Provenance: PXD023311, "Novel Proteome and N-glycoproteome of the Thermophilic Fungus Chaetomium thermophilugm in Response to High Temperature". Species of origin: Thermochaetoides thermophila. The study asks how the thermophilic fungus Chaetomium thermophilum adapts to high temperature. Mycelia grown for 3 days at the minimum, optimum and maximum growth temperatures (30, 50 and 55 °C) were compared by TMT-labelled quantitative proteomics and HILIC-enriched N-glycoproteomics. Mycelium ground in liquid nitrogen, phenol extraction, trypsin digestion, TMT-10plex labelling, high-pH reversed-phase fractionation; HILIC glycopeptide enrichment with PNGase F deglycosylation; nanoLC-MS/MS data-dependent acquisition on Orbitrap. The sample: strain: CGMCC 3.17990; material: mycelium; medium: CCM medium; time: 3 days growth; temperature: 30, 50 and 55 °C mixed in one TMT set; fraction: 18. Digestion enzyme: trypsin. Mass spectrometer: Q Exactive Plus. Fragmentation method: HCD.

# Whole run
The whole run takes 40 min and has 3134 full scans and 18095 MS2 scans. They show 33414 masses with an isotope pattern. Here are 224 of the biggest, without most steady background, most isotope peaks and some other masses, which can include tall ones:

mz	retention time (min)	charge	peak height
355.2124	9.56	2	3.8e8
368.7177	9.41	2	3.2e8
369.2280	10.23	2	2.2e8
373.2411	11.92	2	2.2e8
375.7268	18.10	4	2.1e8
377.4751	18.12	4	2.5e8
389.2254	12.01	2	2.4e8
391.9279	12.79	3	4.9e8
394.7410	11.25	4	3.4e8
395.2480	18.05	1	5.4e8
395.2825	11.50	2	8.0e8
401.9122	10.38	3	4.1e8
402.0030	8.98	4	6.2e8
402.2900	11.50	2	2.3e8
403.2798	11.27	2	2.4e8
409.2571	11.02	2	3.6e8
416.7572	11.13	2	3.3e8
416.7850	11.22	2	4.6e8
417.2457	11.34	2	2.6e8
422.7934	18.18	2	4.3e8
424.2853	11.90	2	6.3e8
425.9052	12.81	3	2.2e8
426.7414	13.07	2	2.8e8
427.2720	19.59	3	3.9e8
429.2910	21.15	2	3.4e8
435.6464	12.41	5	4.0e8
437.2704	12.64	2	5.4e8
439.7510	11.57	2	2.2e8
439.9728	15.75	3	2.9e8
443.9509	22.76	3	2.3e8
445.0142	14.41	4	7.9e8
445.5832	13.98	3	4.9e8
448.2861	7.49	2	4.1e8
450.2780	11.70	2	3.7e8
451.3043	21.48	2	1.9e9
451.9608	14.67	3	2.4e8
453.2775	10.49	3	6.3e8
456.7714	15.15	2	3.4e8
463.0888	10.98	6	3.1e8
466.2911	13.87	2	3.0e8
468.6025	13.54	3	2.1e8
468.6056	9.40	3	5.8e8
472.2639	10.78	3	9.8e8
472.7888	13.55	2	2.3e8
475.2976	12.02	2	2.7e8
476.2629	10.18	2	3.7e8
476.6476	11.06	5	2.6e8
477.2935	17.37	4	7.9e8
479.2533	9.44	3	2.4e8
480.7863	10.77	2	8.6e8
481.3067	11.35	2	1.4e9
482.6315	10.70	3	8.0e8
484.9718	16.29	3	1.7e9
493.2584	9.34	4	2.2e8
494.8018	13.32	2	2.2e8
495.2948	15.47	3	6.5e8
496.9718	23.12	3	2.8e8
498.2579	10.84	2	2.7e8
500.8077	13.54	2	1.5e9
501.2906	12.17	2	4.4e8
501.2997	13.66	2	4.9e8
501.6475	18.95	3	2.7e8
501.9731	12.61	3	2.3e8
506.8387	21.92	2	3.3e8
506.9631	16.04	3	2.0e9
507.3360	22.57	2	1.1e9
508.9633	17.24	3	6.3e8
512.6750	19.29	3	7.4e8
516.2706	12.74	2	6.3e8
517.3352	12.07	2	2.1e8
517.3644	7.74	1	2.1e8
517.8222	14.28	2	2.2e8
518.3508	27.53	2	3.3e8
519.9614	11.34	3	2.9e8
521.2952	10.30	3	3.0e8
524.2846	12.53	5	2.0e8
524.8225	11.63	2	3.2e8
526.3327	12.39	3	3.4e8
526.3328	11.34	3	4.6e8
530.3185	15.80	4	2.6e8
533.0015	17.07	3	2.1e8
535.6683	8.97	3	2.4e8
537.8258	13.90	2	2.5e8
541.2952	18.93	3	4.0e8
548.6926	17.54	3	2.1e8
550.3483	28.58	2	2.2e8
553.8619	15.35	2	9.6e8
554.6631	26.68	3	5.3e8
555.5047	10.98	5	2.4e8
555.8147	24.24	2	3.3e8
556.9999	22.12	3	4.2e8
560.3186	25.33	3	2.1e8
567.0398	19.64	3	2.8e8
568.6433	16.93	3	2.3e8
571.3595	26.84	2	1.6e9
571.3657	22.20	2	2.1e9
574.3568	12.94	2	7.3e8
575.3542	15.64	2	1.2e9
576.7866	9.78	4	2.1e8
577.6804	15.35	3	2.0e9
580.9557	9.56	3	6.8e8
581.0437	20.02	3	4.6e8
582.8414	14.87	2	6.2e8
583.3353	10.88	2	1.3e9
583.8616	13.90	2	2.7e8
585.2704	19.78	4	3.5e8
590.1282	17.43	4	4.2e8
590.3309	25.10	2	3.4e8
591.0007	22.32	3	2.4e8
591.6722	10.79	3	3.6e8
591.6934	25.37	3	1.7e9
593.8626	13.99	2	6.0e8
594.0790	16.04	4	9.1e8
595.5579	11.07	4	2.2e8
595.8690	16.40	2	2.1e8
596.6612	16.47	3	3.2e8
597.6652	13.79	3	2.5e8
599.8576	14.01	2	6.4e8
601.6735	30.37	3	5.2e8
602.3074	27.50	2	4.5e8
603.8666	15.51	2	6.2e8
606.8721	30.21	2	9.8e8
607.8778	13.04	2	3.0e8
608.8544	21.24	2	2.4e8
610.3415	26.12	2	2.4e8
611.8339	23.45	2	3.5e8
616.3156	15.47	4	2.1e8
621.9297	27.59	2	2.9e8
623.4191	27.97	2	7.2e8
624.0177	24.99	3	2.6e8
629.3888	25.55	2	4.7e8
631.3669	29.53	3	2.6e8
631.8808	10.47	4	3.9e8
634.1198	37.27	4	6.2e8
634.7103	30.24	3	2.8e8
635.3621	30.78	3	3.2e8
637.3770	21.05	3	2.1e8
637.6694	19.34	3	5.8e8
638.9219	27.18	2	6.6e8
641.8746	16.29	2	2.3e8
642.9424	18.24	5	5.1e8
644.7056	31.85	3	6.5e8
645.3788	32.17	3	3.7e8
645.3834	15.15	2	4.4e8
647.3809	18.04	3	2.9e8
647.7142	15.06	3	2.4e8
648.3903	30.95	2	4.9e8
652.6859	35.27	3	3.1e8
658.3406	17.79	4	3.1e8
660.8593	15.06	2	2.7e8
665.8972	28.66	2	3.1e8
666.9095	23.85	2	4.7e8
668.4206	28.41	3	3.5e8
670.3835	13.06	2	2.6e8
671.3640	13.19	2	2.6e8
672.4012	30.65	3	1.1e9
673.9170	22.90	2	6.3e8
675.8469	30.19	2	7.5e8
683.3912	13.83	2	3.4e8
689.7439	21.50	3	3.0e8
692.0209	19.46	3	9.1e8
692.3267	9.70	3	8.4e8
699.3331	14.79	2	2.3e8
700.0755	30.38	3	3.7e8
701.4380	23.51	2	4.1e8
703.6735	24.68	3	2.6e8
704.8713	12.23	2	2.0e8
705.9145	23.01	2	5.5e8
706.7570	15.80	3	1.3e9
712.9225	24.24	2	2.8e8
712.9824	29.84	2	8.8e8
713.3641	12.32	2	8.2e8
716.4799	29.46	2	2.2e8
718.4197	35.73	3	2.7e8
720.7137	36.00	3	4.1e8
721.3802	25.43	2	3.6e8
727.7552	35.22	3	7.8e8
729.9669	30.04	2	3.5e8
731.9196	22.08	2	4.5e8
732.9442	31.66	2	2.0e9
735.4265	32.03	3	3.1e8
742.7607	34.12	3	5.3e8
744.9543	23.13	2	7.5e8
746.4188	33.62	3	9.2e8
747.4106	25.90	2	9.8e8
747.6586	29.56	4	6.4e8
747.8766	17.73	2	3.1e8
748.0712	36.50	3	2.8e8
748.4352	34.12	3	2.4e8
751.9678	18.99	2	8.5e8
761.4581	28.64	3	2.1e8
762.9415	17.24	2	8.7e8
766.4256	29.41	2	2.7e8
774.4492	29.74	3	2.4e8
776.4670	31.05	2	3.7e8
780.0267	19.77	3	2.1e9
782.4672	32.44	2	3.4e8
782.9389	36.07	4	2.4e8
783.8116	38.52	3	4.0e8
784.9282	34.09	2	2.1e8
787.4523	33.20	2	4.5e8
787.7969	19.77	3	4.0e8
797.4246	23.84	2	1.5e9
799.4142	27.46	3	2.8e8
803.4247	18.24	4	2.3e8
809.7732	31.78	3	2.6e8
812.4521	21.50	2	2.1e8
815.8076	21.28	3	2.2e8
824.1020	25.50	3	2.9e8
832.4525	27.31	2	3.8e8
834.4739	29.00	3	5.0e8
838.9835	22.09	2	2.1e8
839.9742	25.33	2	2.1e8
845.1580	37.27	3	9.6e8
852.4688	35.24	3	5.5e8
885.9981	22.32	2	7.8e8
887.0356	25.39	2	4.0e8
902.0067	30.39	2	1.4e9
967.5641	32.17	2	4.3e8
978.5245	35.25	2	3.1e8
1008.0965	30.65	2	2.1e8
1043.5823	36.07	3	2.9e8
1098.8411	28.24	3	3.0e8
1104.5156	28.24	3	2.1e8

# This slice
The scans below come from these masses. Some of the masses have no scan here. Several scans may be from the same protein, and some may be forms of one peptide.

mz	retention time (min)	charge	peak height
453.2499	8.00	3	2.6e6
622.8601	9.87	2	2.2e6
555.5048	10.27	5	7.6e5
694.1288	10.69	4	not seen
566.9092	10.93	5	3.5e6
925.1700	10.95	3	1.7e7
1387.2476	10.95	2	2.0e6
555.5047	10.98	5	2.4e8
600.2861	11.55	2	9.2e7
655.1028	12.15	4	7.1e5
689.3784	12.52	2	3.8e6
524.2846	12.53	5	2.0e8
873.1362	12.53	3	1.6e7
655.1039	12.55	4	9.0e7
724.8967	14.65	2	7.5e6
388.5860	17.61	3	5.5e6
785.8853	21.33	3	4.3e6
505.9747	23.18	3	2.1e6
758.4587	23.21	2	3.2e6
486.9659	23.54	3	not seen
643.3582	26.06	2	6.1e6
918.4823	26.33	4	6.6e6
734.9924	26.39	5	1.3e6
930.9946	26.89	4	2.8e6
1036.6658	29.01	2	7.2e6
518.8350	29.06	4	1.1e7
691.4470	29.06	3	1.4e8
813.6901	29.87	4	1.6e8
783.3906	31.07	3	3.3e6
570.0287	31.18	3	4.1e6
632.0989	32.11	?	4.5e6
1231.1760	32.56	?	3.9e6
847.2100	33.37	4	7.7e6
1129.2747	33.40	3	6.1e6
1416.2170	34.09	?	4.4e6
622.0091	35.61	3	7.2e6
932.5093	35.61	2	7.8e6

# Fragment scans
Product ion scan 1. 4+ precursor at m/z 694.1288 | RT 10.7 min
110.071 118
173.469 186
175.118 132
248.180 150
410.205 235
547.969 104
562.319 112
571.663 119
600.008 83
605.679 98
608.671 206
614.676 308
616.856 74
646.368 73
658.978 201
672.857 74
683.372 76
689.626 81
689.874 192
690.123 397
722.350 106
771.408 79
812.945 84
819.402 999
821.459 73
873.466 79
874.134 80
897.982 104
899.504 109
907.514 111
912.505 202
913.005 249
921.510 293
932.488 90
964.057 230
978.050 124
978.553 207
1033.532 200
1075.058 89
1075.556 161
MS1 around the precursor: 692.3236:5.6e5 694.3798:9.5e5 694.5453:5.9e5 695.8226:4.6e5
Candidate: (tmt)-RAPAPGEAPRPPNTVTIPC(cam)HHIR
Match probability: 0.90
Source protein: Putative woronin body protein (CTHT_0014000, G0S1L2, Chaetomium thermophilum)
Explained peaks: 110.07 = imm(H), 175.12 = y1, 410.21 = y6++, 547.97 = b14+++, 562.32 = y4, 614.68 = b16+++, 616.86 = b10++, 689.63 = precursor-H2O++++, 689.87 = precursor-NH3++++, 690.12 = precursor-NH3++++ 13C, 722.35 = y5, 771.41 = y13++, 812.95 = b14-NH3++, 819.40 = y6, 821.46 = b14++, 897.98 = y15++, 912.51 = b16-H2O++, 913.01 = b16-NH3++, 921.51 = b16++, 932.49 = y7, 978.05 = b17++, 978.55 = b17++ 13C, 1033.53 = y8, 1075.06 = y19++, 1075.56 = y19++ 13C

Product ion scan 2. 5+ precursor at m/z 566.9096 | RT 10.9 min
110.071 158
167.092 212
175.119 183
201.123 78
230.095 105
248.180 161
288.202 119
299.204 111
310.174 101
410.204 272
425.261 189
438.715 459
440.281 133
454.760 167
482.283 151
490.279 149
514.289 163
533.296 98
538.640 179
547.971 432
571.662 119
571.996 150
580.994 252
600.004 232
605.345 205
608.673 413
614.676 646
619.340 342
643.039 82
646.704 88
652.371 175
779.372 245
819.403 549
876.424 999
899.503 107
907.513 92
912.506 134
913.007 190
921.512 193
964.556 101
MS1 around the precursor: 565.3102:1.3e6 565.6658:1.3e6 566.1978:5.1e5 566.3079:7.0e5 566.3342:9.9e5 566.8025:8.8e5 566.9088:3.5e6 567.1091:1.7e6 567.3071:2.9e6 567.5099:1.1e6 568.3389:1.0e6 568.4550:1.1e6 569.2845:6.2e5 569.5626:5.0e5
Candidate: (tmt)-RAPAPGEAPRPPNTVTIPC(cam)HH(cam)IR
Match probability: 0.40
Competing matches: (tmt)-RAPAPGEAPRPPNTVTIPC(cam)H(cam)HIR [0.35]
Positional isomers that this scan does not fully resolve.
Source protein: Putative woronin body protein (CTHT_0014000, G0S1L2, Chaetomium thermophilum), if the peptide is right
Explained peaks, assuming the first: 110.07 = imm(H), 175.12 = y1, 201.12 = internal-TV, 288.20 = y2, 310.17 = y4++, 410.20 = internal-PPNT, 438.72 = y6++, 440.28 = b2-NH3, 454.76 = b7++, 482.28 = y3, 490.28 = b8++, 514.29 = b13+++, 547.97 = b14+++, 580.99 = b15+++, 614.68 = b16+++, 619.34 = y4, 652.37 = b17+++, 779.37 = y5, 876.42 = y6, 912.51 = b16-H2O++, 913.01 = b16-H2O++ 13C, 921.51 = b16++

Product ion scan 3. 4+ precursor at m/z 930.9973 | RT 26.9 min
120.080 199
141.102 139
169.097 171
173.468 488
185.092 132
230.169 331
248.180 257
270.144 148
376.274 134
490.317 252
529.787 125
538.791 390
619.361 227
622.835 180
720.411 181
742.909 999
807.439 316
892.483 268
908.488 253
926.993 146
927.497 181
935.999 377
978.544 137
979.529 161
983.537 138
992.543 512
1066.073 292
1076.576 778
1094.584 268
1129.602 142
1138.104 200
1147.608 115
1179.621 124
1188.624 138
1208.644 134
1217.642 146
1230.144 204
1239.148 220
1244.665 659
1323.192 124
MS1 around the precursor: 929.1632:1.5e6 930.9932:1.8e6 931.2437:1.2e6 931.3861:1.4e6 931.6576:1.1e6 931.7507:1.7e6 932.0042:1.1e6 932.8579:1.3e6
Candidate: (tmt)-FAFGGTTESK(tmt)PTTSLFGSTTPAPATSTENK(tmt)
Match probability: 0.99
Source protein: Nucleoporin NUP152 (NUP152, G0SDP9, Chaetomium thermophilum)
Explained peaks: 120.08 = imm(F), 141.10 = internal-PA-CO, 169.10 = internal-PA, 230.17 = tag ion, 270.14 = internal-TPA, 376.27 = y1, 490.32 = y2, 529.79 = y8-H2O++, 538.79 = y8++, 619.36 = y3, 622.84 = y10++, 720.41 = y4, 742.91 = b10++, 807.44 = y5, 892.48 = b13++, 908.49 = y6, 926.99 = b14-H2O++, 927.50 = b14-H2O++ 13C, 936.00 = b14++, 979.53 = y7, 983.54 = b15-H2O++, 992.54 = b15++, 1066.07 = b16++, 1076.58 = y8, 1094.58 = b17++, 1129.60 = y9-H2O, 1138.10 = b18++, 1147.61 = y9, 1179.62 = b19-H2O++, 1188.62 = b19++, 1230.14 = b20-H2O++, 1239.15 = b20++, 1244.67 = y10, 1323.19 = b22++

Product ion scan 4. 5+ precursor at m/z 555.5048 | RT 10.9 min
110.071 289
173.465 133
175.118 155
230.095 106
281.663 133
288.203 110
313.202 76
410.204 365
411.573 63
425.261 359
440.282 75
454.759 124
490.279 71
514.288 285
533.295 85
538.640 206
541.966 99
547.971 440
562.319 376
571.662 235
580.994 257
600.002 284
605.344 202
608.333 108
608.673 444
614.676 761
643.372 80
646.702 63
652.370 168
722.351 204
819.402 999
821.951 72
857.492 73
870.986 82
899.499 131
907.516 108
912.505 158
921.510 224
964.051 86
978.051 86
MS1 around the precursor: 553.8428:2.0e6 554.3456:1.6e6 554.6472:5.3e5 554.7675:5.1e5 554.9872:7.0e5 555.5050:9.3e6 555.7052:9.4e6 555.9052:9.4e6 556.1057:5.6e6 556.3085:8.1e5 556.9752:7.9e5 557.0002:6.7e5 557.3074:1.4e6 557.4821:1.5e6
Same neutral mass as scan 1, at another charge and at about the same time. The peaks in common include that scan's b16++, b16+++, b17++, y1, y4, y5, y6 and y6++.
Candidate: (tmt)-RAPAPGEAPRPPNTVTIPC(cam)HHIR
Match probability: 0.99
Source protein: Putative woronin body protein (CTHT_0014000, G0S1L2, Chaetomium thermophilum)
Explained peaks: 110.07 = imm(H), 175.12 = y1, 281.66 = y4++, 288.20 = y2, 313.20 = b4++, 410.20 = y6++, 411.57 = b10+++, 425.26 = y3, 440.28 = b2-NH3, 454.76 = b7++, 490.28 = b8++, 514.29 = b13+++, 547.97 = b14+++, 562.32 = y4, 580.99 = b15+++, 614.68 = b16+++, 652.37 = b17+++, 722.35 = y5, 819.40 = y6, 870.99 = b15++, 912.51 = b16-H2O++, 921.51 = b16++, 978.05 = b17++

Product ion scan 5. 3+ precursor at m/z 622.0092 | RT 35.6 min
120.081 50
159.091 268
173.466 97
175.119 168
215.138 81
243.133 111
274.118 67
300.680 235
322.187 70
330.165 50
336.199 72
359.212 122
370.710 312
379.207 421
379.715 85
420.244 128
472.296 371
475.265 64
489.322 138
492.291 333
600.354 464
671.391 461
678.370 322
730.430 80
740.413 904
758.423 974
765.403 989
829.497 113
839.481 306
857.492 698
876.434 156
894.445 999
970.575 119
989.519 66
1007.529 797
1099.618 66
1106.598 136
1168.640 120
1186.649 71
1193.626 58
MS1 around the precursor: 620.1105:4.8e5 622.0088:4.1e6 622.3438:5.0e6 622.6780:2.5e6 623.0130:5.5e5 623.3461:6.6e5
Candidate: (tmt)-EIQASVLESWLGFR
Match probability: 0.99
Source protein: Eukaryotic translation initiation factor 3 subunit K (CTHT_0019100, G0S2Z7, Chaetomium thermophilum)
Explained peaks: 120.08 = imm(F), 159.09 = imm(W), 175.12 = y1, 215.14 = internal-LE-CO, 243.13 = internal-LE, 274.12 = internal-SW, 322.19 = y2, 330.17 = internal-LES, 359.21 = b1, 379.21 = y3, 472.30 = b2, 475.27 = y4-NH3, 492.29 = y4, 600.35 = b3, 671.39 = b4, 678.37 = y5, 730.43 = a5, 740.41 = b5-H2O, 758.42 = b5, 765.40 = y6, 829.50 = a6, 839.48 = b6-H2O, 857.49 = b6, 876.43 = y7-H2O, 894.45 = y7, 970.58 = b7, 989.52 = y8-H2O, 1007.53 = y8, 1099.62 = b8, 1106.60 = y9, 1168.64 = b9-H2O, 1186.65 = b9, 1193.63 = y10

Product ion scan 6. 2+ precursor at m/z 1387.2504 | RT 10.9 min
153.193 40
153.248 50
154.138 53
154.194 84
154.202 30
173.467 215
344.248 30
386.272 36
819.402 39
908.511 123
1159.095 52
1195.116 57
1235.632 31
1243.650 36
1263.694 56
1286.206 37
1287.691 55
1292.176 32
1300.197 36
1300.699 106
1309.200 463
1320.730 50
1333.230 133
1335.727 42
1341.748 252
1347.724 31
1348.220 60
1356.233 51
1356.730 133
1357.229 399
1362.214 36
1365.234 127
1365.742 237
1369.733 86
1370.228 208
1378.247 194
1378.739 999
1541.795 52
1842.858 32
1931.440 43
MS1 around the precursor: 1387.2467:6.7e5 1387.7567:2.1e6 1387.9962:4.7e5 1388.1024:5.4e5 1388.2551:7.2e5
Candidate: (tmt)-RAPAPGEAPRPPNTVTIPC(cam)HHIR
Match probability: 0.90
Source protein: Putative woronin body protein (CTHT_0014000, G0S1L2, Chaetomium thermophilum)
Explained peaks: 386.27 = b1, 819.40 = y6, 908.51 = b7, 1159.10 = y21++, 1243.65 = b21++, 1300.20 = b22++, 1300.70 = b22++ 13C, 1378.25 = precursor-H2O++, 1378.74 = precursor-NH3++, 1541.80 = y13

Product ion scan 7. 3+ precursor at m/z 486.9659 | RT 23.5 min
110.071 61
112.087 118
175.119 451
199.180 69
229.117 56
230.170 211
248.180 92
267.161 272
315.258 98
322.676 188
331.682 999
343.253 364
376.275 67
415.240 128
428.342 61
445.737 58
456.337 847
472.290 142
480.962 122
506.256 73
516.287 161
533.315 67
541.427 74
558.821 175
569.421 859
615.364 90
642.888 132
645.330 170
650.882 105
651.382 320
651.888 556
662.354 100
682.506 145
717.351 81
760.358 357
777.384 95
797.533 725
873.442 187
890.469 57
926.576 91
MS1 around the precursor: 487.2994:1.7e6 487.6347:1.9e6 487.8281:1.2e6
Candidate: (tmt)-LLILDETTRR
Match probability: 0.99
Source protein: 2,5-diamino-6-ribosylamino-4(3H)-pyrimidinone 5'-phosphate reductase (CTHT_0033310, G0S5K8, Chaetomium thermophilum)
Explained peaks: 112.09 = imm(R-NH3), 175.12 = y1, 229.12 = internal-LD, 230.17 = tag ion, 267.16 = y4++, 315.26 = a1, 322.68 = y5-H2O++, 331.68 = y5++, 343.25 = b1, 415.24 = y3-NH3, 428.34 = a2, 445.74 = y7++, 456.34 = b2, 480.96 = precursor-H2O+++, 516.29 = y4-NH3, 533.32 = y4, 541.43 = a3, 558.82 = y9++, 569.42 = b3, 642.89 = b9++, 645.33 = y5-NH3, 662.35 = y5, 682.51 = b4, 760.36 = y6-NH3, 777.38 = y6, 797.53 = b5, 873.44 = y7-NH3, 890.47 = y7, 926.58 = b6

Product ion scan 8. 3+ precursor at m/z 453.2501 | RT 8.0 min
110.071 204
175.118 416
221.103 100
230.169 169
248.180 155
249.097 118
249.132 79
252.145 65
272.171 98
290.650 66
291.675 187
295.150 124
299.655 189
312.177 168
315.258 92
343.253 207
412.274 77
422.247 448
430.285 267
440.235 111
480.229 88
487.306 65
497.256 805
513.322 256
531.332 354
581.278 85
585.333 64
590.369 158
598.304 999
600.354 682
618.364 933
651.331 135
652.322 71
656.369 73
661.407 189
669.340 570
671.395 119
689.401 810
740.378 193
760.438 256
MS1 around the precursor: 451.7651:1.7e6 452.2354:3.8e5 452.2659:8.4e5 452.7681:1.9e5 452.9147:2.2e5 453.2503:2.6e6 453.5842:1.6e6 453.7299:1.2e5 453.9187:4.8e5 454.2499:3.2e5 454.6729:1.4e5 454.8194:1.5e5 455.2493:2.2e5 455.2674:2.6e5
Candidate: (tmt)-ISTSAATGQHR
Match probability: 0.99
Source protein: Putative woronin body protein (CTHT_0014000, G0S1L2, Chaetomium thermophilum)
Explained peaks: 110.07 = imm(H), 175.12 = y1, 230.17 = tag ion, 249.13 = y4++, 290.65 = y5-H2O++, 295.15 = y2-NH3, 299.66 = y5++, 312.18 = y2, 315.26 = a1, 343.25 = b1, 412.27 = b2-H2O, 430.29 = b2, 440.24 = y3, 480.23 = y4-NH3, 497.26 = y4, 513.32 = b3-H2O, 531.33 = b3, 581.28 = y5-NH3, 590.37 = a4, 598.30 = y5, 600.35 = b4-H2O, 618.36 = b4, 651.33 = y6-H2O, 661.41 = a5, 669.34 = y6, 671.40 = b5-H2O, 689.40 = b5, 740.38 = y7, 760.44 = b6

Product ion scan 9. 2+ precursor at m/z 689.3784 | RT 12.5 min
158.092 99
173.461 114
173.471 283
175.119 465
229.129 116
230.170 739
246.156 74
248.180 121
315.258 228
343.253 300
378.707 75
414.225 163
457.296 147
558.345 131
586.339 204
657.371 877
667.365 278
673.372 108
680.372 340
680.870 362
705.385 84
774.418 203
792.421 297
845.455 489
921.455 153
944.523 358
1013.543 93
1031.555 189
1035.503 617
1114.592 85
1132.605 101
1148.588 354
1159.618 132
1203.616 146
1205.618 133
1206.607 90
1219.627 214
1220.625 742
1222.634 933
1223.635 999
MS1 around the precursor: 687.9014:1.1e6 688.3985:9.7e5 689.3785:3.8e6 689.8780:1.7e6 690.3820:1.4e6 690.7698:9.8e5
Candidate: (tmt)-LNESTAVSTAR
Match probability: 0.99
Source protein: N-acetyltransferase domain-containing protein (CTHT_0061500, G0SFB9, Chaetomium thermophilum)
Explained peaks: 158.09 = y1-NH3, 175.12 = y1, 229.13 = y2-NH3, 230.17 = tag ion, 246.16 = y2, 315.26 = a1, 343.25 = b1, 457.30 = b2, 558.35 = a3, 586.34 = b3, 673.37 = b4, 680.37 = precursor-H2O++, 680.87 = precursor-NH3++, 705.39 = y7, 774.42 = b5, 792.42 = y8, 845.46 = b6, 921.46 = y9, 944.52 = b7, 1013.54 = b8-H2O, 1031.56 = b8, 1035.50 = y10, 1114.59 = b9-H2O, 1132.61 = b9

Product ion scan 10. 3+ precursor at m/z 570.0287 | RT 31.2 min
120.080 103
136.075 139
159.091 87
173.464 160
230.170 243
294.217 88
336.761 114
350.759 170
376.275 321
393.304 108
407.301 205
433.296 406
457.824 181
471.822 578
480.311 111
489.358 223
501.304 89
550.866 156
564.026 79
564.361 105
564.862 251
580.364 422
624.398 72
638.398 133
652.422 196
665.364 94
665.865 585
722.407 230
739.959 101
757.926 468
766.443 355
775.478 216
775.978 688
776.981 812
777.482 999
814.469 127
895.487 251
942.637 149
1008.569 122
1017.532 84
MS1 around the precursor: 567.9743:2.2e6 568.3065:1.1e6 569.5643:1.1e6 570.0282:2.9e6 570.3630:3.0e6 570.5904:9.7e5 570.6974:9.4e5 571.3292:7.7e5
Candidate: (tmt)-K(tmt)LLEWFGK(tmt)
Match probability: 0.99
Source protein: Uncharacterized protein (CTHT_0054120, G0SBM6, Chaetomium thermophilum)
Explained peaks: 120.08 = imm(F), 159.09 = imm(W), 230.17 = tag ion, 294.22 = b1++, 350.76 = b2++, 376.28 = y1, 407.30 = b3++, 433.30 = y2, 471.82 = b4++, 564.03 = precursor-H2O+++, 564.36 = precursor-H2O+++ 13C, 564.86 = b5++, 580.36 = y3, 638.40 = b6++, 766.44 = y4, 895.49 = y5, 942.64 = b4, 1008.57 = y6

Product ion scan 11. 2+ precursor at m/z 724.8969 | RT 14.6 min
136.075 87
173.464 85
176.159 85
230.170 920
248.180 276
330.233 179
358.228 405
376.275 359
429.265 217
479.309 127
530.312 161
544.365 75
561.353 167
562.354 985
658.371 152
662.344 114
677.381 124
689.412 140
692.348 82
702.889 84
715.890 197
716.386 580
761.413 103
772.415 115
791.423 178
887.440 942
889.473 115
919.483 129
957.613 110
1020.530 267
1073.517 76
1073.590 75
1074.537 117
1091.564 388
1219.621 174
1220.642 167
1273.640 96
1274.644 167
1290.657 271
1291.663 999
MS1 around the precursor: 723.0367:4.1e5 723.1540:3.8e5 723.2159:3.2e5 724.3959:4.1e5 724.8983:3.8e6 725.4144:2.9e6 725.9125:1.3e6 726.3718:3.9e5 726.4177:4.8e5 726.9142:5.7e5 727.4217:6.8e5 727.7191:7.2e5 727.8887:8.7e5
Candidate: (tmt)-QATQNDWK(tmt)
Match probability: 0.99
Source protein: 2,5-diamino-6-ribosylamino-4(3H)-pyrimidinone 5'-phosphate reductase (CTHT_0033310, G0S5K8, Chaetomium thermophilum)
Explained peaks: 230.17 = tag ion, 330.23 = a1, 358.23 = b1, 376.28 = y1, 429.27 = b2, 530.31 = b3, 562.35 = y2, 658.37 = b4, 677.38 = y3, 715.89 = precursor-H2O++, 716.39 = precursor-NH3++, 772.42 = b5, 791.42 = y4, 887.44 = b6, 919.48 = y5, 1020.53 = y6, 1073.52 = b7, 1074.54 = y7-NH3, 1091.56 = y7
Probable second peptide in the scan: (tmt)-FGNNVQANK(tmt), charge 2, m/z 725.42; its peaks: 561.35 = y3, 662.34 = b4, 689.41 = y4, 761.41 = b5, 889.47 = b6, 1073.59 = y8

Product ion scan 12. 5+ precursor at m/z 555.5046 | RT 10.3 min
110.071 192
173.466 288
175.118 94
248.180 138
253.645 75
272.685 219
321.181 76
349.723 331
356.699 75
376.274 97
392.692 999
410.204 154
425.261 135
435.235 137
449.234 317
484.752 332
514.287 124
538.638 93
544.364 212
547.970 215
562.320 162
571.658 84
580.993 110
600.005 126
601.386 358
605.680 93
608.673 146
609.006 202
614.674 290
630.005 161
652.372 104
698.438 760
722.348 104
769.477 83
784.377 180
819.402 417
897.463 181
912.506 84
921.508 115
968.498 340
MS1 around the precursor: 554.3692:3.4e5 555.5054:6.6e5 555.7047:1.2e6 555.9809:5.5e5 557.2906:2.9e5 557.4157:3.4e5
Same neutral mass as scan 1, at another charge and at about the same time. Shared peaks include that scan's b14+++, b16++, b16+++, y1, y4, y5, y6 and y6++.
Candidate: (tmt)-RAPAPGEAPRPPNTVTIPC(cam)HHIR
Match probability: 0.90
Source protein: Putative woronin body protein (CTHT_0014000, G0S1L2, Chaetomium thermophilum)
Explained peaks: 110.07 = imm(H), 175.12 = y1, 410.20 = y6++, 425.26 = y3, 514.29 = b13+++, 547.97 = b14+++, 562.32 = y4, 580.99 = b15+++, 614.67 = b16+++, 652.37 = b17+++, 722.35 = y5, 819.40 = y6, 912.51 = b16-H2O++, 921.51 = b16++

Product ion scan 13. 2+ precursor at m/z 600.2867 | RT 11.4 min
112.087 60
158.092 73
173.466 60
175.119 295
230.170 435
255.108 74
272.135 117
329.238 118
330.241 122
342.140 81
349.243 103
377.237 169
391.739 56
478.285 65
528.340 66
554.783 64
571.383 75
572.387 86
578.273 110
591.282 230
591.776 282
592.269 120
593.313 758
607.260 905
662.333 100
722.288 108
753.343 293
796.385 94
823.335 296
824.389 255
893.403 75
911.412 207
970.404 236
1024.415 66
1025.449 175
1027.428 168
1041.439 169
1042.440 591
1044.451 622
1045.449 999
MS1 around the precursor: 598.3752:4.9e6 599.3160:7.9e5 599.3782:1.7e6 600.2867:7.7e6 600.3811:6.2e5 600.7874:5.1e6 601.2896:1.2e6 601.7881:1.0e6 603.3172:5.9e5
Candidate: (tmt)-FTDC(cam)ASNR
Match probability: 0.99
Source protein: Eukaryotic translation initiation factor 3 subunit K (CTHT_0019100, G0S2Z7, Chaetomium thermophilum)
Explained peaks: 112.09 = imm(R-NH3), 158.09 = y1-NH3, 175.12 = y1, 230.17 = tag ion, 272.14 = y2-NH3, 349.24 = a1, 377.24 = b1, 478.29 = b2, 591.28 = precursor-H2O++, 591.78 = precursor-NH3++, 593.31 = b3, 607.26 = y5, 722.29 = y6, 753.34 = b4, 823.34 = y7, 893.40 = b6-H2O, 911.41 = b6, 1025.45 = b7

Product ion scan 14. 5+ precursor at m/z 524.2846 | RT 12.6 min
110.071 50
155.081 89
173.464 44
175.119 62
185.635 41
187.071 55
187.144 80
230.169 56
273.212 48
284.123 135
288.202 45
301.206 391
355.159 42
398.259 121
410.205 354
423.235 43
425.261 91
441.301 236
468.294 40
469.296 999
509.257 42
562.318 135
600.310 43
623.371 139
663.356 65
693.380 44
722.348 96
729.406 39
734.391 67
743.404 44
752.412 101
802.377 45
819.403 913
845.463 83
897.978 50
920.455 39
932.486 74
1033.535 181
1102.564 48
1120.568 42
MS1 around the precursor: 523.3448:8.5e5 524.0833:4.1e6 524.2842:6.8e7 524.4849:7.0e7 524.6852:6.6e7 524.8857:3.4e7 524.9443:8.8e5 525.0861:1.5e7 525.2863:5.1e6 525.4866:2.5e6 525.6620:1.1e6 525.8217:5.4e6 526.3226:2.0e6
Compared with scan 1, the neutral mass is about 156.10 Da lighter. Recurring here: scan 1's y1, y4, y5, y6, y6++, y7, y8 and y15++. Moved by the same mass, divided by the ion's charge: scan 1's b14++ to 743.40 (b13++ here).
Candidate: (tmt)-APAPGEAPRPPNTVTIPC(cam)HHIR
Match probability: 0.99
Source protein: Putative woronin body protein (CTHT_0014000, G0S1L2, Chaetomium thermophilum)
Explained peaks: 110.07 = imm(H), 155.08 = internal-PG, 175.12 = y1, 187.07 = internal-GE, 230.17 = tag ion, 273.21 = a1, 284.12 = internal-PGE, 288.20 = y2, 301.21 = b1, 355.16 = internal-APGE, 398.26 = b2, 410.21 = y6++, 425.26 = y3, 441.30 = a3, 469.30 = b3, 562.32 = y4, 623.37 = b5, 663.36 = internal-PRPPNT, 722.35 = y5, 743.40 = b13++, 752.41 = b6, 802.38 = y6-NH3, 819.40 = y6, 897.98 = y15++, 932.49 = y7, 1033.54 = y8

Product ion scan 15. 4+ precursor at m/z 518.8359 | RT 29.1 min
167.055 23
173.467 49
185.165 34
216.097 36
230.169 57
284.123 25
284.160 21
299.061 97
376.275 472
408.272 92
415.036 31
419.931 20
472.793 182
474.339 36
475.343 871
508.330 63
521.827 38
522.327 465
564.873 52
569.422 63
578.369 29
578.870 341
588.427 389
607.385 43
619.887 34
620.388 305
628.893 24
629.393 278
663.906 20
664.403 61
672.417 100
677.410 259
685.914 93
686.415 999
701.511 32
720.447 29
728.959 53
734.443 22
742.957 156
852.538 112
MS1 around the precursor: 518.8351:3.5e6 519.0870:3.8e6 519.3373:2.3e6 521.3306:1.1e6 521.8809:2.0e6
Candidate: (tmt)-IK(tmt)DEVITNILVK(tmt)
Match probability: 0.99
Source protein: Eukaryotic translation initiation factor 3 subunit K (CTHT_0019100, G0S2Z7, Chaetomium thermophilum)
Explained peaks: 216.10 = internal-TN, 230.17 = tag ion, 376.28 = y1, 408.27 = b3++, 472.79 = b4++, 475.34 = y2, 522.33 = b5++, 578.87 = b6++, 588.43 = y3, 620.39 = b7-H2O++, 629.39 = b7++, 677.41 = b8-H2O++, 686.42 = b8++, 701.51 = y4, 734.44 = b9-NH3++, 742.96 = b9++

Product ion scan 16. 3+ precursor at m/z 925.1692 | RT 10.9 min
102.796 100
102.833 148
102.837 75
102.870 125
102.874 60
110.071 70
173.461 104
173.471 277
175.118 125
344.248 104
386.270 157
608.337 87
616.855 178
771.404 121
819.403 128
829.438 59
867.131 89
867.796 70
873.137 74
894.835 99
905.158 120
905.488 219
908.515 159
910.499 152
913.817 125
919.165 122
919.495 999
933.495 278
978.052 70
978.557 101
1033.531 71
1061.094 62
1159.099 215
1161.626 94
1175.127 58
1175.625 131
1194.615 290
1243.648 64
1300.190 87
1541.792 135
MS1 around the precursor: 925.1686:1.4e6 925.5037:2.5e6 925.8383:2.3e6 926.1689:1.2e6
The same neutral mass as scan 1, in a different charge state and at about the same time. The peaks in common include that scan's b10++, b17++, y1, y6, y8 and y13++.
Candidate: (tmt)-RAPAPGEAPRPPNTVTIPC(cam)HHIR
Match probability: 0.90
Source protein: Putative woronin body protein (CTHT_0014000, G0S1L2, Chaetomium thermophilum)
Explained peaks: 110.07 = imm(H), 175.12 = y1, 386.27 = b1, 608.34 = b10-NH3++, 616.86 = b10++, 771.40 = y13++, 819.40 = y6, 908.52 = b7, 919.17 = precursor-H2O+++, 919.50 = precursor-NH3+++, 933.50 = y16++, 978.05 = b17++, 978.56 = b17++ 13C, 1033.53 = y8, 1159.10 = y21++, 1175.13 = b20++, 1175.63 = b20++ 13C, 1194.62 = y22++, 1243.65 = b21++, 1300.19 = b22++, 1541.79 = y13

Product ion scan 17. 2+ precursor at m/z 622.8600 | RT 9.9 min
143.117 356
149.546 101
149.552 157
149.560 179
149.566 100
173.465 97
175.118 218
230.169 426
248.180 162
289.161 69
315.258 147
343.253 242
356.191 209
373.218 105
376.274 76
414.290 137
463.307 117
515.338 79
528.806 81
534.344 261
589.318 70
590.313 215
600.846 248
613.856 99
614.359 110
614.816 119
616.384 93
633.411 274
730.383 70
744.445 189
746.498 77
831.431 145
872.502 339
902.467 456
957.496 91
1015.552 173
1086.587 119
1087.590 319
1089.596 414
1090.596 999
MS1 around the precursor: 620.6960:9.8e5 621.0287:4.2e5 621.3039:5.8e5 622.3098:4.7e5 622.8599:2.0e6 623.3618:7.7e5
Candidate: (tmt)-LATTQQPTR
Match probability: 0.99
Source protein: Uncharacterized protein (CTHT_0054120, G0SBM6, Chaetomium thermophilum)
Explained peaks: 175.12 = y1, 230.17 = tag ion, 315.26 = a1, 343.25 = b1, 356.19 = y3-NH3, 373.22 = y3, 414.29 = b2, 515.34 = b3, 613.86 = precursor-H2O++, 614.36 = precursor-H2O++ 13C, 616.38 = b4, 730.38 = y6, 744.45 = b5, 831.43 = y7, 872.50 = b6, 902.47 = y8

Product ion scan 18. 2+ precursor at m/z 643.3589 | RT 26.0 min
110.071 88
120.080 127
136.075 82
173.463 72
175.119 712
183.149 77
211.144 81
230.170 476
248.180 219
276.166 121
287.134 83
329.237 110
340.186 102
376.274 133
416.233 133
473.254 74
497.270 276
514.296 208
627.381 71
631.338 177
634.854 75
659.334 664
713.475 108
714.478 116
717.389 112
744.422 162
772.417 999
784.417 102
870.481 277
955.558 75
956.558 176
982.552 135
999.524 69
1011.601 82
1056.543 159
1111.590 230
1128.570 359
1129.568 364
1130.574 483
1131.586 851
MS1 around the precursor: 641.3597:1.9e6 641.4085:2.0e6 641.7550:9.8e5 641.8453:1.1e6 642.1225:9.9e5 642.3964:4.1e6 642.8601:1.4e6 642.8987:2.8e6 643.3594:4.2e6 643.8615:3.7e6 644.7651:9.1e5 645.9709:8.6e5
Candidate: (tmt)-GEGWLPLER
Match probability: 0.99
Source protein: 2,5-diamino-6-ribosylamino-4(3H)-pyrimidinone 5'-phosphate reductase (CTHT_0033310, G0S5K8, Chaetomium thermophilum)
Explained peaks: 175.12 = y1, 183.15 = internal-LP-CO, 211.14 = internal-LP, 230.17 = tag ion, 287.13 = y2-NH3, 340.19 = internal-PLE, 416.23 = b2, 473.25 = b3, 497.27 = y4-NH3, 514.30 = y4, 627.38 = y5, 631.34 = a4, 659.33 = b4, 744.42 = a5, 772.42 = b5, 870.48 = y7, 982.55 = b7, 999.52 = y8, 1111.59 = b8

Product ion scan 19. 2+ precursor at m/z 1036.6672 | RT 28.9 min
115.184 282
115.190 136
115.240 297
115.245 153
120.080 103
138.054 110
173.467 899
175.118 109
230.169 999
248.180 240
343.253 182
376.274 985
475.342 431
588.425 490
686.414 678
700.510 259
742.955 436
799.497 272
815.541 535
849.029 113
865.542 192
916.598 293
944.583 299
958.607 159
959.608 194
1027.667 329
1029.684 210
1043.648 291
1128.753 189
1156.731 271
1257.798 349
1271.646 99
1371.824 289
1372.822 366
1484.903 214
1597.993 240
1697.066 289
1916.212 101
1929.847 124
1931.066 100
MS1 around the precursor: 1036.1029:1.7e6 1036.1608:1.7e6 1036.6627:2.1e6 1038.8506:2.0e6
Same neutral mass as scan 15, in a different charge state and at about the same time. The peaks in common include scan 15's b8++, b9++, y1, y2 and y3.
Candidate: (tmt)-IK(tmt)DEVITNILVK(tmt)
Match probability: 0.99
Source protein: Eukaryotic translation initiation factor 3 subunit K (CTHT_0019100, G0S2Z7, Chaetomium thermophilum)
Explained peaks: 230.17 = tag ion, 343.25 = b1, 376.27 = y1, 475.34 = y2, 588.43 = y3, 686.41 = b8++, 700.51 = b2, 742.96 = b9++, 799.50 = b10++, 815.54 = b3, 849.03 = b11++, 865.54 = y11++, 916.60 = y6, 944.58 = b4, 1027.67 = precursor-H2O++, 1029.68 = y7, 1043.65 = b5, 1128.75 = y8, 1156.73 = b6, 1371.82 = b8, 1372.82 = y10, 1484.90 = b9, 1597.99 = b10, 1697.07 = b11

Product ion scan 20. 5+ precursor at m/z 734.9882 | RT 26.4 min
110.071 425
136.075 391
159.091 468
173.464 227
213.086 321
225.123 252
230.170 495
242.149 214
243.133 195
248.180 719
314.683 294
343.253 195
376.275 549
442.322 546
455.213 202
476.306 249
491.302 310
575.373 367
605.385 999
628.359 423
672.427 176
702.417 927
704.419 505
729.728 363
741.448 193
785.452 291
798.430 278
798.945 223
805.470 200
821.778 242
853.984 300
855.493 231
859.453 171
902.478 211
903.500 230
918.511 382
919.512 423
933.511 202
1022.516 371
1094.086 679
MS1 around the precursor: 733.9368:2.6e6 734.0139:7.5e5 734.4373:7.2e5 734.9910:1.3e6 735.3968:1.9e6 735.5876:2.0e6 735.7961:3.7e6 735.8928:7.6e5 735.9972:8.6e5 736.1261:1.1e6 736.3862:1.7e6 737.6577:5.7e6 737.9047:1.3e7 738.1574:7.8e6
Candidate: (tmt)-FVVETC(cam)GWTVDDAGVVHVPK(tmt)NPDNEAK(tmt)
Match probability: 0.90
Source protein: Eukaryotic translation initiation factor 3 subunit K (CTHT_0019100, G0S2Z7, Chaetomium thermophilum)
Explained peaks: 110.07 = imm(H), 159.09 = imm(W), 230.17 = tag ion, 376.28 = y1, 476.31 = b2, 575.37 = b3, 704.42 = b4, 785.45 = y10++, 805.47 = b5, 821.78 = y19+++, 853.98 = y11++, 902.48 = y6, 1022.52 = b7

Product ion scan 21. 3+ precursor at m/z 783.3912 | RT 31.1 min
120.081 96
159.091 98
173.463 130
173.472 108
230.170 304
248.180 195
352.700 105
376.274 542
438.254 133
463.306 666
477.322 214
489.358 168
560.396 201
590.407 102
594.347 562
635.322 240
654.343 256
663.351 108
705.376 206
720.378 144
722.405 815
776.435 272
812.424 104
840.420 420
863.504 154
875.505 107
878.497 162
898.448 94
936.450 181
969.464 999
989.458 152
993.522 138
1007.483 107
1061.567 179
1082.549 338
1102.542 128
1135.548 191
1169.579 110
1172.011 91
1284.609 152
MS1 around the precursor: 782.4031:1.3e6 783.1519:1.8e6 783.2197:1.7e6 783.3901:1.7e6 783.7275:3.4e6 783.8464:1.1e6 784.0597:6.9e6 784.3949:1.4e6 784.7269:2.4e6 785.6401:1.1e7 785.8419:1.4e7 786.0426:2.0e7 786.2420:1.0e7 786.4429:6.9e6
Candidate: (tmt)-FYGGWELSDADGVQMSK(tmt)
Match probability: 0.99
Source protein: Uncharacterized protein (CTHT_0054120, G0SBM6, Chaetomium thermophilum)
Explained peaks: 120.08 = imm(F), 159.09 = imm(W), 230.17 = tag ion, 352.70 = y4-H2O++, 376.27 = y1, 463.31 = y2, 594.35 = y3, 654.34 = b4, 705.38 = y4-NH3, 722.41 = y4, 812.42 = a5, 840.42 = b5, 878.50 = y6, 969.46 = b6, 993.52 = y7, 1082.55 = b7, 1169.58 = b8, 1284.61 = b9

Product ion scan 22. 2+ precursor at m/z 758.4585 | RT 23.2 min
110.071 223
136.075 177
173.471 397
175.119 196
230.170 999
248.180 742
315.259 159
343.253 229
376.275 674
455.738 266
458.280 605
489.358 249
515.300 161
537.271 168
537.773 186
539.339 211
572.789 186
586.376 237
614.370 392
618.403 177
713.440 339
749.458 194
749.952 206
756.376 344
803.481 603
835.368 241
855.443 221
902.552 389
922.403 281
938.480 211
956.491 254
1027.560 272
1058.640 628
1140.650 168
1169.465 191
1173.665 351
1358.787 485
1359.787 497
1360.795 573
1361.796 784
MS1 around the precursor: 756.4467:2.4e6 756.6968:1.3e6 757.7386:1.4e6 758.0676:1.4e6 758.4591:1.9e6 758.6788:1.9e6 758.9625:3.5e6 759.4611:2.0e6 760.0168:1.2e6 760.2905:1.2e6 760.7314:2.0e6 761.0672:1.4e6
Candidate: (tmt)-IN(deam)GVVGQELK(tmt)
Match probability: 0.99
Source protein: Large ribosomal subunit protein uL14m (CTHT_0021740, G0S3M0, Chaetomium thermophilum)
Explained peaks: 230.17 = tag ion, 315.26 = a1, 343.25 = b1, 376.28 = y1, 458.28 = b2, 489.36 = y2, 515.30 = b3, 586.38 = a4, 614.37 = b4, 618.40 = y3, 713.44 = b5, 749.46 = precursor-H2O++, 749.95 = precursor-NH3++, 803.48 = y5, 902.55 = y6, 1027.56 = b8, 1058.64 = y8, 1140.65 = b9, 1173.67 = y9

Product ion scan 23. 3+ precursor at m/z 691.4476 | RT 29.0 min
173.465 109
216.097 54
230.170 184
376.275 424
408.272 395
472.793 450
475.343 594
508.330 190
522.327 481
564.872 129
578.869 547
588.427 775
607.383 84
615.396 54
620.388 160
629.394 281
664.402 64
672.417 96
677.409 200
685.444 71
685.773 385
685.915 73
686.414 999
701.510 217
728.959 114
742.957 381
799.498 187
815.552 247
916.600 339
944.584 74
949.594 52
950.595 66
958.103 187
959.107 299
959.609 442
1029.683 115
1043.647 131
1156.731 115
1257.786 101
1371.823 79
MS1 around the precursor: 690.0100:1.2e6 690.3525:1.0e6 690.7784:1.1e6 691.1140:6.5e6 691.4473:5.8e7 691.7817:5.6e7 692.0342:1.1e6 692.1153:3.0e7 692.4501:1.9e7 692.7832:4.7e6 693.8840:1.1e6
Same neutral mass as scan 19, at another charge and at about the same time. Recurring here: scan 19's b8++, b9++, b10++, y1, y2, y3, y6 and y7.
Candidate: (tmt)-IK(tmt)DEVITNILVK(tmt)
Match probability: 0.99
Source protein: Eukaryotic translation initiation factor 3 subunit K (CTHT_0019100, G0S2Z7, Chaetomium thermophilum)
Explained peaks: 216.10 = internal-TN, 230.17 = tag ion, 376.28 = y1, 408.27 = b3++, 472.79 = b4++, 475.34 = y2, 522.33 = b5++, 578.87 = b6++, 588.43 = y3, 620.39 = b7-H2O++, 629.39 = b7++, 677.41 = b8-H2O++, 685.44 = precursor-H2O+++, 685.77 = precursor-NH3+++, 686.41 = b8++, 701.51 = y4, 742.96 = b9++, 799.50 = b10++, 916.60 = y6, 944.58 = b4, 1029.68 = y7, 1043.65 = b5, 1156.73 = b6, 1257.79 = b7, 1371.82 = b8

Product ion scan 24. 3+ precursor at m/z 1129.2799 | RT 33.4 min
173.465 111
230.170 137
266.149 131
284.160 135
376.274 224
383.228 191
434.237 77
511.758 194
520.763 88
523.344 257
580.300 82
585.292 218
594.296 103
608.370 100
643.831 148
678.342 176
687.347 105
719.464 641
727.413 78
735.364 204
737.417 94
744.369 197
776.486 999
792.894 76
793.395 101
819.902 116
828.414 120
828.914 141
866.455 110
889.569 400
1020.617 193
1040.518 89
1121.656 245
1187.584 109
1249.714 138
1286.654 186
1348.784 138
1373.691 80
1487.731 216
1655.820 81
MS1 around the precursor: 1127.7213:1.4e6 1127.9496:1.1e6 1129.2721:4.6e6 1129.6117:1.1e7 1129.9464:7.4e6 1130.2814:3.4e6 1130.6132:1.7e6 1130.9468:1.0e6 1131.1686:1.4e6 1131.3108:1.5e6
Candidate: (tmt)-QLHEESSFVSNPAPSVVVQTMLGPVFK(tmt)
Match probability: 0.99
Source protein: Putative woronin body protein (CTHT_0014000, G0S1L2, Chaetomium thermophilum)
Explained peaks: 230.17 = tag ion, 266.15 = internal-PAP, 284.16 = internal-PSV, 376.27 = y1, 383.23 = internal-PSVV, 511.76 = b7-H2O++, 520.76 = b7++, 523.34 = y2, 585.29 = b8-H2O++, 594.30 = b8++, 608.37 = b3, 643.83 = b9++, 678.34 = b10-H2O++, 687.35 = b10++, 719.46 = y4, 735.36 = b11-H2O++, 737.42 = b4, 744.37 = b11++, 776.49 = y5, 792.89 = b12++, 793.40 = b12++ 13C, 819.90 = b13-NH3++, 828.41 = b13++, 828.91 = b13++ 13C, 866.46 = b5, 889.57 = y6, 1020.62 = y7, 1040.52 = b7, 1121.66 = y8, 1187.58 = b8, 1249.71 = y9, 1286.65 = b9, 1348.78 = y10, 1373.69 = b10, 1487.73 = b11, 1655.82 = b13

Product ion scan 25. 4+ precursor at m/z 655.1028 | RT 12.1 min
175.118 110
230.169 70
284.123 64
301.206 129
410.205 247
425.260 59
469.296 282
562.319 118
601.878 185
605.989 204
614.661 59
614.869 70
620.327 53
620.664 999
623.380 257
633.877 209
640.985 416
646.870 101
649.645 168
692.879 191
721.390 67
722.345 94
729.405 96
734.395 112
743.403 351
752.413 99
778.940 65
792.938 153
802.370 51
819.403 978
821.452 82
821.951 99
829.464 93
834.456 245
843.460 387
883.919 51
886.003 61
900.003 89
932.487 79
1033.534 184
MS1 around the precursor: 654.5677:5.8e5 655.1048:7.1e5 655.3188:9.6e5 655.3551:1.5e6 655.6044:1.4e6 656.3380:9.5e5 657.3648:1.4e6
Same neutral mass as scan 14, in a different charge state and at about the same time. Recurring here: scan 14's y1, y3, y4, y5, y6, y6++, y7 and y8.
Candidate: (tmt)-APAPGEAPRPPNTVTIPC(cam)HHIR
Match probability: 0.99
Source protein: Putative woronin body protein (CTHT_0014000, G0S1L2, Chaetomium thermophilum)
Explained peaks: 175.12 = y1, 230.17 = tag ion, 284.12 = internal-PGE, 301.21 = b1, 410.21 = y6++, 425.26 = y3, 469.30 = b3, 562.32 = y4, 692.88 = b12++, 722.35 = y5, 734.40 = b6-H2O, 743.40 = b13++, 752.41 = b6, 792.94 = b14++, 802.37 = y6-NH3, 819.40 = y6, 834.46 = b15-H2O++, 843.46 = b15++, 900.00 = b16++, 932.49 = y7, 1033.53 = y8

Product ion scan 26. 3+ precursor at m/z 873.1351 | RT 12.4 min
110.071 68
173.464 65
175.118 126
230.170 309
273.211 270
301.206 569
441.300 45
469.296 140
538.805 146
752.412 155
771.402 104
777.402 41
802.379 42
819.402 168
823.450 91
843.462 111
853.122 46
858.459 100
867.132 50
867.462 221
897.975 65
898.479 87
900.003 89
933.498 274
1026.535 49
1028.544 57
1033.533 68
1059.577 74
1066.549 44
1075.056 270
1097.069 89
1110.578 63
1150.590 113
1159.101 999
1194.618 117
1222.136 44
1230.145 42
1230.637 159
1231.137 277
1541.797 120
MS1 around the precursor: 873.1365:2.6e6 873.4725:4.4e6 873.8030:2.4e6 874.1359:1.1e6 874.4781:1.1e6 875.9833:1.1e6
The same neutral mass as scan 25, in a different charge state and at about the same time. Shared peaks include that scan's b1, b3, b6, b15++, b16++, y1, y6 and y8.
Candidate: (tmt)-APAPGEAPRPPNTVTIPC(cam)HHIR
Match probability: 0.99
Source protein: Putative woronin body protein (CTHT_0014000, G0S1L2, Chaetomium thermophilum)
Explained peaks: 110.07 = imm(H), 175.12 = y1, 230.17 = tag ion, 273.21 = a1, 301.21 = b1, 441.30 = a3, 469.30 = b3, 538.81 = b9++, 752.41 = b6, 771.40 = y13++, 802.38 = y6-NH3, 819.40 = y6, 823.45 = b7, 843.46 = b15++, 867.13 = precursor-H2O+++, 867.46 = precursor-NH3+++, 897.98 = y15++, 898.48 = y15++ 13C, 900.00 = b16++, 933.50 = y16++, 1026.54 = y18++, 1028.54 = b18++, 1033.53 = y8, 1059.58 = b9-NH3, 1066.55 = y19-NH3++, 1075.06 = y19++, 1097.07 = b19++, 1110.58 = y20++, 1150.59 = y21-NH3++, 1159.10 = y21++, 1222.14 = b21++, 1541.80 = y13

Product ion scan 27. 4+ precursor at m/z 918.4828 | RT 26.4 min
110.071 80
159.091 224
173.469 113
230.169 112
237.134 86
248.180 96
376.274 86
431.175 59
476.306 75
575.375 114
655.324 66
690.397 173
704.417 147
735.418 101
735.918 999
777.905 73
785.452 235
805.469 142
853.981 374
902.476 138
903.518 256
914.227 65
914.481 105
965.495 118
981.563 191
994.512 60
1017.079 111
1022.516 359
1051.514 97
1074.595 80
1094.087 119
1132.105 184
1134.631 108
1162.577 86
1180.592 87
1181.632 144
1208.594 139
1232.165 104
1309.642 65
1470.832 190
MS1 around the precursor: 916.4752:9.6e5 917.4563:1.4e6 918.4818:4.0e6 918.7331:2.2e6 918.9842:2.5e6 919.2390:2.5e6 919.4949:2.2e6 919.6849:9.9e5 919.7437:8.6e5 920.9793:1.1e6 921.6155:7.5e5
Same neutral mass as scan 20, at another charge and at about the same time. Recurring here: that scan's b3, b4, b5, b7, y1, y6, y10++ and y11++.
Candidate: (tmt)-FVVETC(cam)GWTVDDAGVVHVPK(tmt)NPDNEAK(tmt)
Match probability: 0.99
Source protein: Eukaryotic translation initiation factor 3 subunit K (CTHT_0019100, G0S2Z7, Chaetomium thermophilum)
Explained peaks: 110.07 = imm(H), 159.09 = imm(W), 230.17 = tag ion, 237.13 = internal-VH, 376.27 = y1, 431.18 = internal-TVDD, 476.31 = b2, 575.38 = b3, 690.40 = y4, 704.42 = b4, 735.92 = y9++, 785.45 = y10++, 805.47 = b5, 853.98 = y11++, 902.48 = y6, 903.52 = y12++, 914.23 = precursor-NH3++++, 914.48 = precursor-NH3++++ 13C, 965.50 = b6, 981.56 = y14++, 994.51 = b23+++, 1017.08 = y15++, 1022.52 = b7, 1051.51 = b17++, 1074.60 = y16++, 1132.11 = y17++, 1181.63 = y18++, 1208.59 = b8, 1232.17 = y19++, 1309.64 = b9, 1470.83 = y9

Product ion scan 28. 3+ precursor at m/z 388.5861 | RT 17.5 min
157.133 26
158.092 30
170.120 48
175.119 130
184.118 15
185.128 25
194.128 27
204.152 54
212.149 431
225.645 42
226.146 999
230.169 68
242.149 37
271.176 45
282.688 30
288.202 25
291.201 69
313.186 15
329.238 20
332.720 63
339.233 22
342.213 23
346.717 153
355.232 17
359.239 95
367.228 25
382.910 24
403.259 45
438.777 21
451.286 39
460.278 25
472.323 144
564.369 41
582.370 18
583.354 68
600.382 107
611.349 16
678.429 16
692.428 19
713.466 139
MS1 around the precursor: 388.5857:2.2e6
Candidate: no confident match

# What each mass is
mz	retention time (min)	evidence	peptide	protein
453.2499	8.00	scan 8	(tmt)-ISTSAATGQHR	Putative woronin body protein (G0S1L2)
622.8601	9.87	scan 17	(tmt)-LATTQQPTR	Uncharacterized protein (G0SBM6)
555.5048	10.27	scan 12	(tmt)-RAPAPGEAPRPPNTVTIPC(cam)HHIR	Putative woronin body protein (G0S1L2)
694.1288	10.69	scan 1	(tmt)-RAPAPGEAPRPPNTVTIPC(cam)HHIR	Putative woronin body protein (G0S1L2)
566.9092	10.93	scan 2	(tmt)-RAPAPGEAPRPPNTVTIPC(cam)HH(cam)IR (only a guess)	Putative woronin body protein (G0S1L2), if the peptide is right
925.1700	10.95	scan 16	(tmt)-RAPAPGEAPRPPNTVTIPC(cam)HHIR	Putative woronin body protein (G0S1L2)
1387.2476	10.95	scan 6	(tmt)-RAPAPGEAPRPPNTVTIPC(cam)HHIR	Putative woronin body protein (G0S1L2)
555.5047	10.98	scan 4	(tmt)-RAPAPGEAPRPPNTVTIPC(cam)HHIR	Putative woronin body protein (G0S1L2)
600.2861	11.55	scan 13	(tmt)-FTDC(cam)ASNR	Eukaryotic translation initiation factor 3 subunit K (G0S2Z7)
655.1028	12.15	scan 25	(tmt)-APAPGEAPRPPNTVTIPC(cam)HHIR	Putative woronin body protein (G0S1L2)
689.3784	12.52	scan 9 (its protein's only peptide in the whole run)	(tmt)-LNESTAVSTAR	N-acetyltransferase domain-containing protein (G0SFB9) (rests on one peptide)
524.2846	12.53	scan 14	(tmt)-APAPGEAPRPPNTVTIPC(cam)HHIR	Putative woronin body protein (G0S1L2)
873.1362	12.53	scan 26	(tmt)-APAPGEAPRPPNTVTIPC(cam)HHIR	Putative woronin body protein (G0S1L2)
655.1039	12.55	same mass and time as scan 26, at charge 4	(tmt)-APAPGEAPRPPNTVTIPC(cam)HHIR	Putative woronin body protein (G0S1L2)
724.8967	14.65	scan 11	(tmt)-QATQNDWK(tmt)	2,5-diamino-6-ribosylamino-4(3H)-pyrimidinone 5'-phosphate reductase (G0S5K8)
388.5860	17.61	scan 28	unassigned	-
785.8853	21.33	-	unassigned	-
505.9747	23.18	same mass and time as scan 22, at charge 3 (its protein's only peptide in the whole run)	(tmt)-IN(deam)GVVGQELK(tmt)	Large ribosomal subunit protein uL14m (G0S3M0) (rests on one peptide)
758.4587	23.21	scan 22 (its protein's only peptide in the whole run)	(tmt)-IN(deam)GVVGQELK(tmt)	Large ribosomal subunit protein uL14m (G0S3M0) (rests on one peptide)
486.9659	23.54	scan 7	(tmt)-LLILDETTRR	2,5-diamino-6-ribosylamino-4(3H)-pyrimidinone 5'-phosphate reductase (G0S5K8)
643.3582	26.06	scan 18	(tmt)-GEGWLPLER	2,5-diamino-6-ribosylamino-4(3H)-pyrimidinone 5'-phosphate reductase (G0S5K8)
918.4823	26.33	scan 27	(tmt)-FVVETC(cam)GWTVDDAGVVHVPK(tmt)NPDNEAK(tmt)	Eukaryotic translation initiation factor 3 subunit K (G0S2Z7)
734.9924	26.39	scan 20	(tmt)-FVVETC(cam)GWTVDDAGVVHVPK(tmt)NPDNEAK(tmt)	Eukaryotic translation initiation factor 3 subunit K (G0S2Z7)
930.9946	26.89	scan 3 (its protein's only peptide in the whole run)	(tmt)-FAFGGTTESK(tmt)PTTSLFGSTTPAPATSTENK(tmt)	NUP152 (rests on one peptide)
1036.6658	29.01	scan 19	(tmt)-IK(tmt)DEVITNILVK(tmt)	Eukaryotic translation initiation factor 3 subunit K (G0S2Z7)
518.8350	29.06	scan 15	(tmt)-IK(tmt)DEVITNILVK(tmt)	Eukaryotic translation initiation factor 3 subunit K (G0S2Z7)
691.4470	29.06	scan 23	(tmt)-IK(tmt)DEVITNILVK(tmt)	Eukaryotic translation initiation factor 3 subunit K (G0S2Z7)
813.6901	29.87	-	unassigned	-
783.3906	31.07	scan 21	(tmt)-FYGGWELSDADGVQMSK(tmt)	Uncharacterized protein (G0SBM6)
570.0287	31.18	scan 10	(tmt)-K(tmt)LLEWFGK(tmt)	Uncharacterized protein (G0SBM6)
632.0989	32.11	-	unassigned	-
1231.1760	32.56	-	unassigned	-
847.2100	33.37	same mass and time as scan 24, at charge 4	(tmt)-QLHEESSFVSNPAPSVVVQTMLGPVFK(tmt)	Putative woronin body protein (G0S1L2)
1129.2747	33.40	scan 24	(tmt)-QLHEESSFVSNPAPSVVVQTMLGPVFK(tmt)	Putative woronin body protein (G0S1L2)
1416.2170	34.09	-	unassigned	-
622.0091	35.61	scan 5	(tmt)-EIQASVLESWLGFR	Eukaryotic translation initiation factor 3 subunit K (G0S2Z7)
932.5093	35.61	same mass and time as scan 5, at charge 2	(tmt)-EIQASVLESWLGFR	Eukaryotic translation initiation factor 3 subunit K (G0S2Z7)

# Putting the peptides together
- Scans 1, 4, 6, 8, 12, 14, 16, 24, 25 and 26: 4 peptides of Putative woronin body protein (CTHT_0014000, G0S1L2, Chaetomium thermophilum). These scans cover residues 369-391, 408-418 and 428-454 of its 527 residues. Scan 2 may belong here too.
- Scans 5, 13, 15, 19, 20, 23 and 27: 4 peptides of Eukaryotic translation initiation factor 3 subunit K (CTHT_0019100, G0S2Z7, Chaetomium thermophilum). These scans cover residues 43-50, 71-82, 175-188 and 196-222 of its 247 residues.
- Scans 7, 11 and 18: 3 peptides of 2,5-diamino-6-ribosylamino-4(3H)-pyrimidinone 5'-phosphate reductase (CTHT_0033310, G0S5K8, Chaetomium thermophilum). These scans cover residues 128-136 and 413-430 of its 1122 residues.
- Scans 10, 17 and 21: 3 peptides of Uncharacterized protein (CTHT_0054120, G0SBM6, Chaetomium thermophilum). These scans cover residues 37-45, 284-300 and 311-318 of its 336 residues.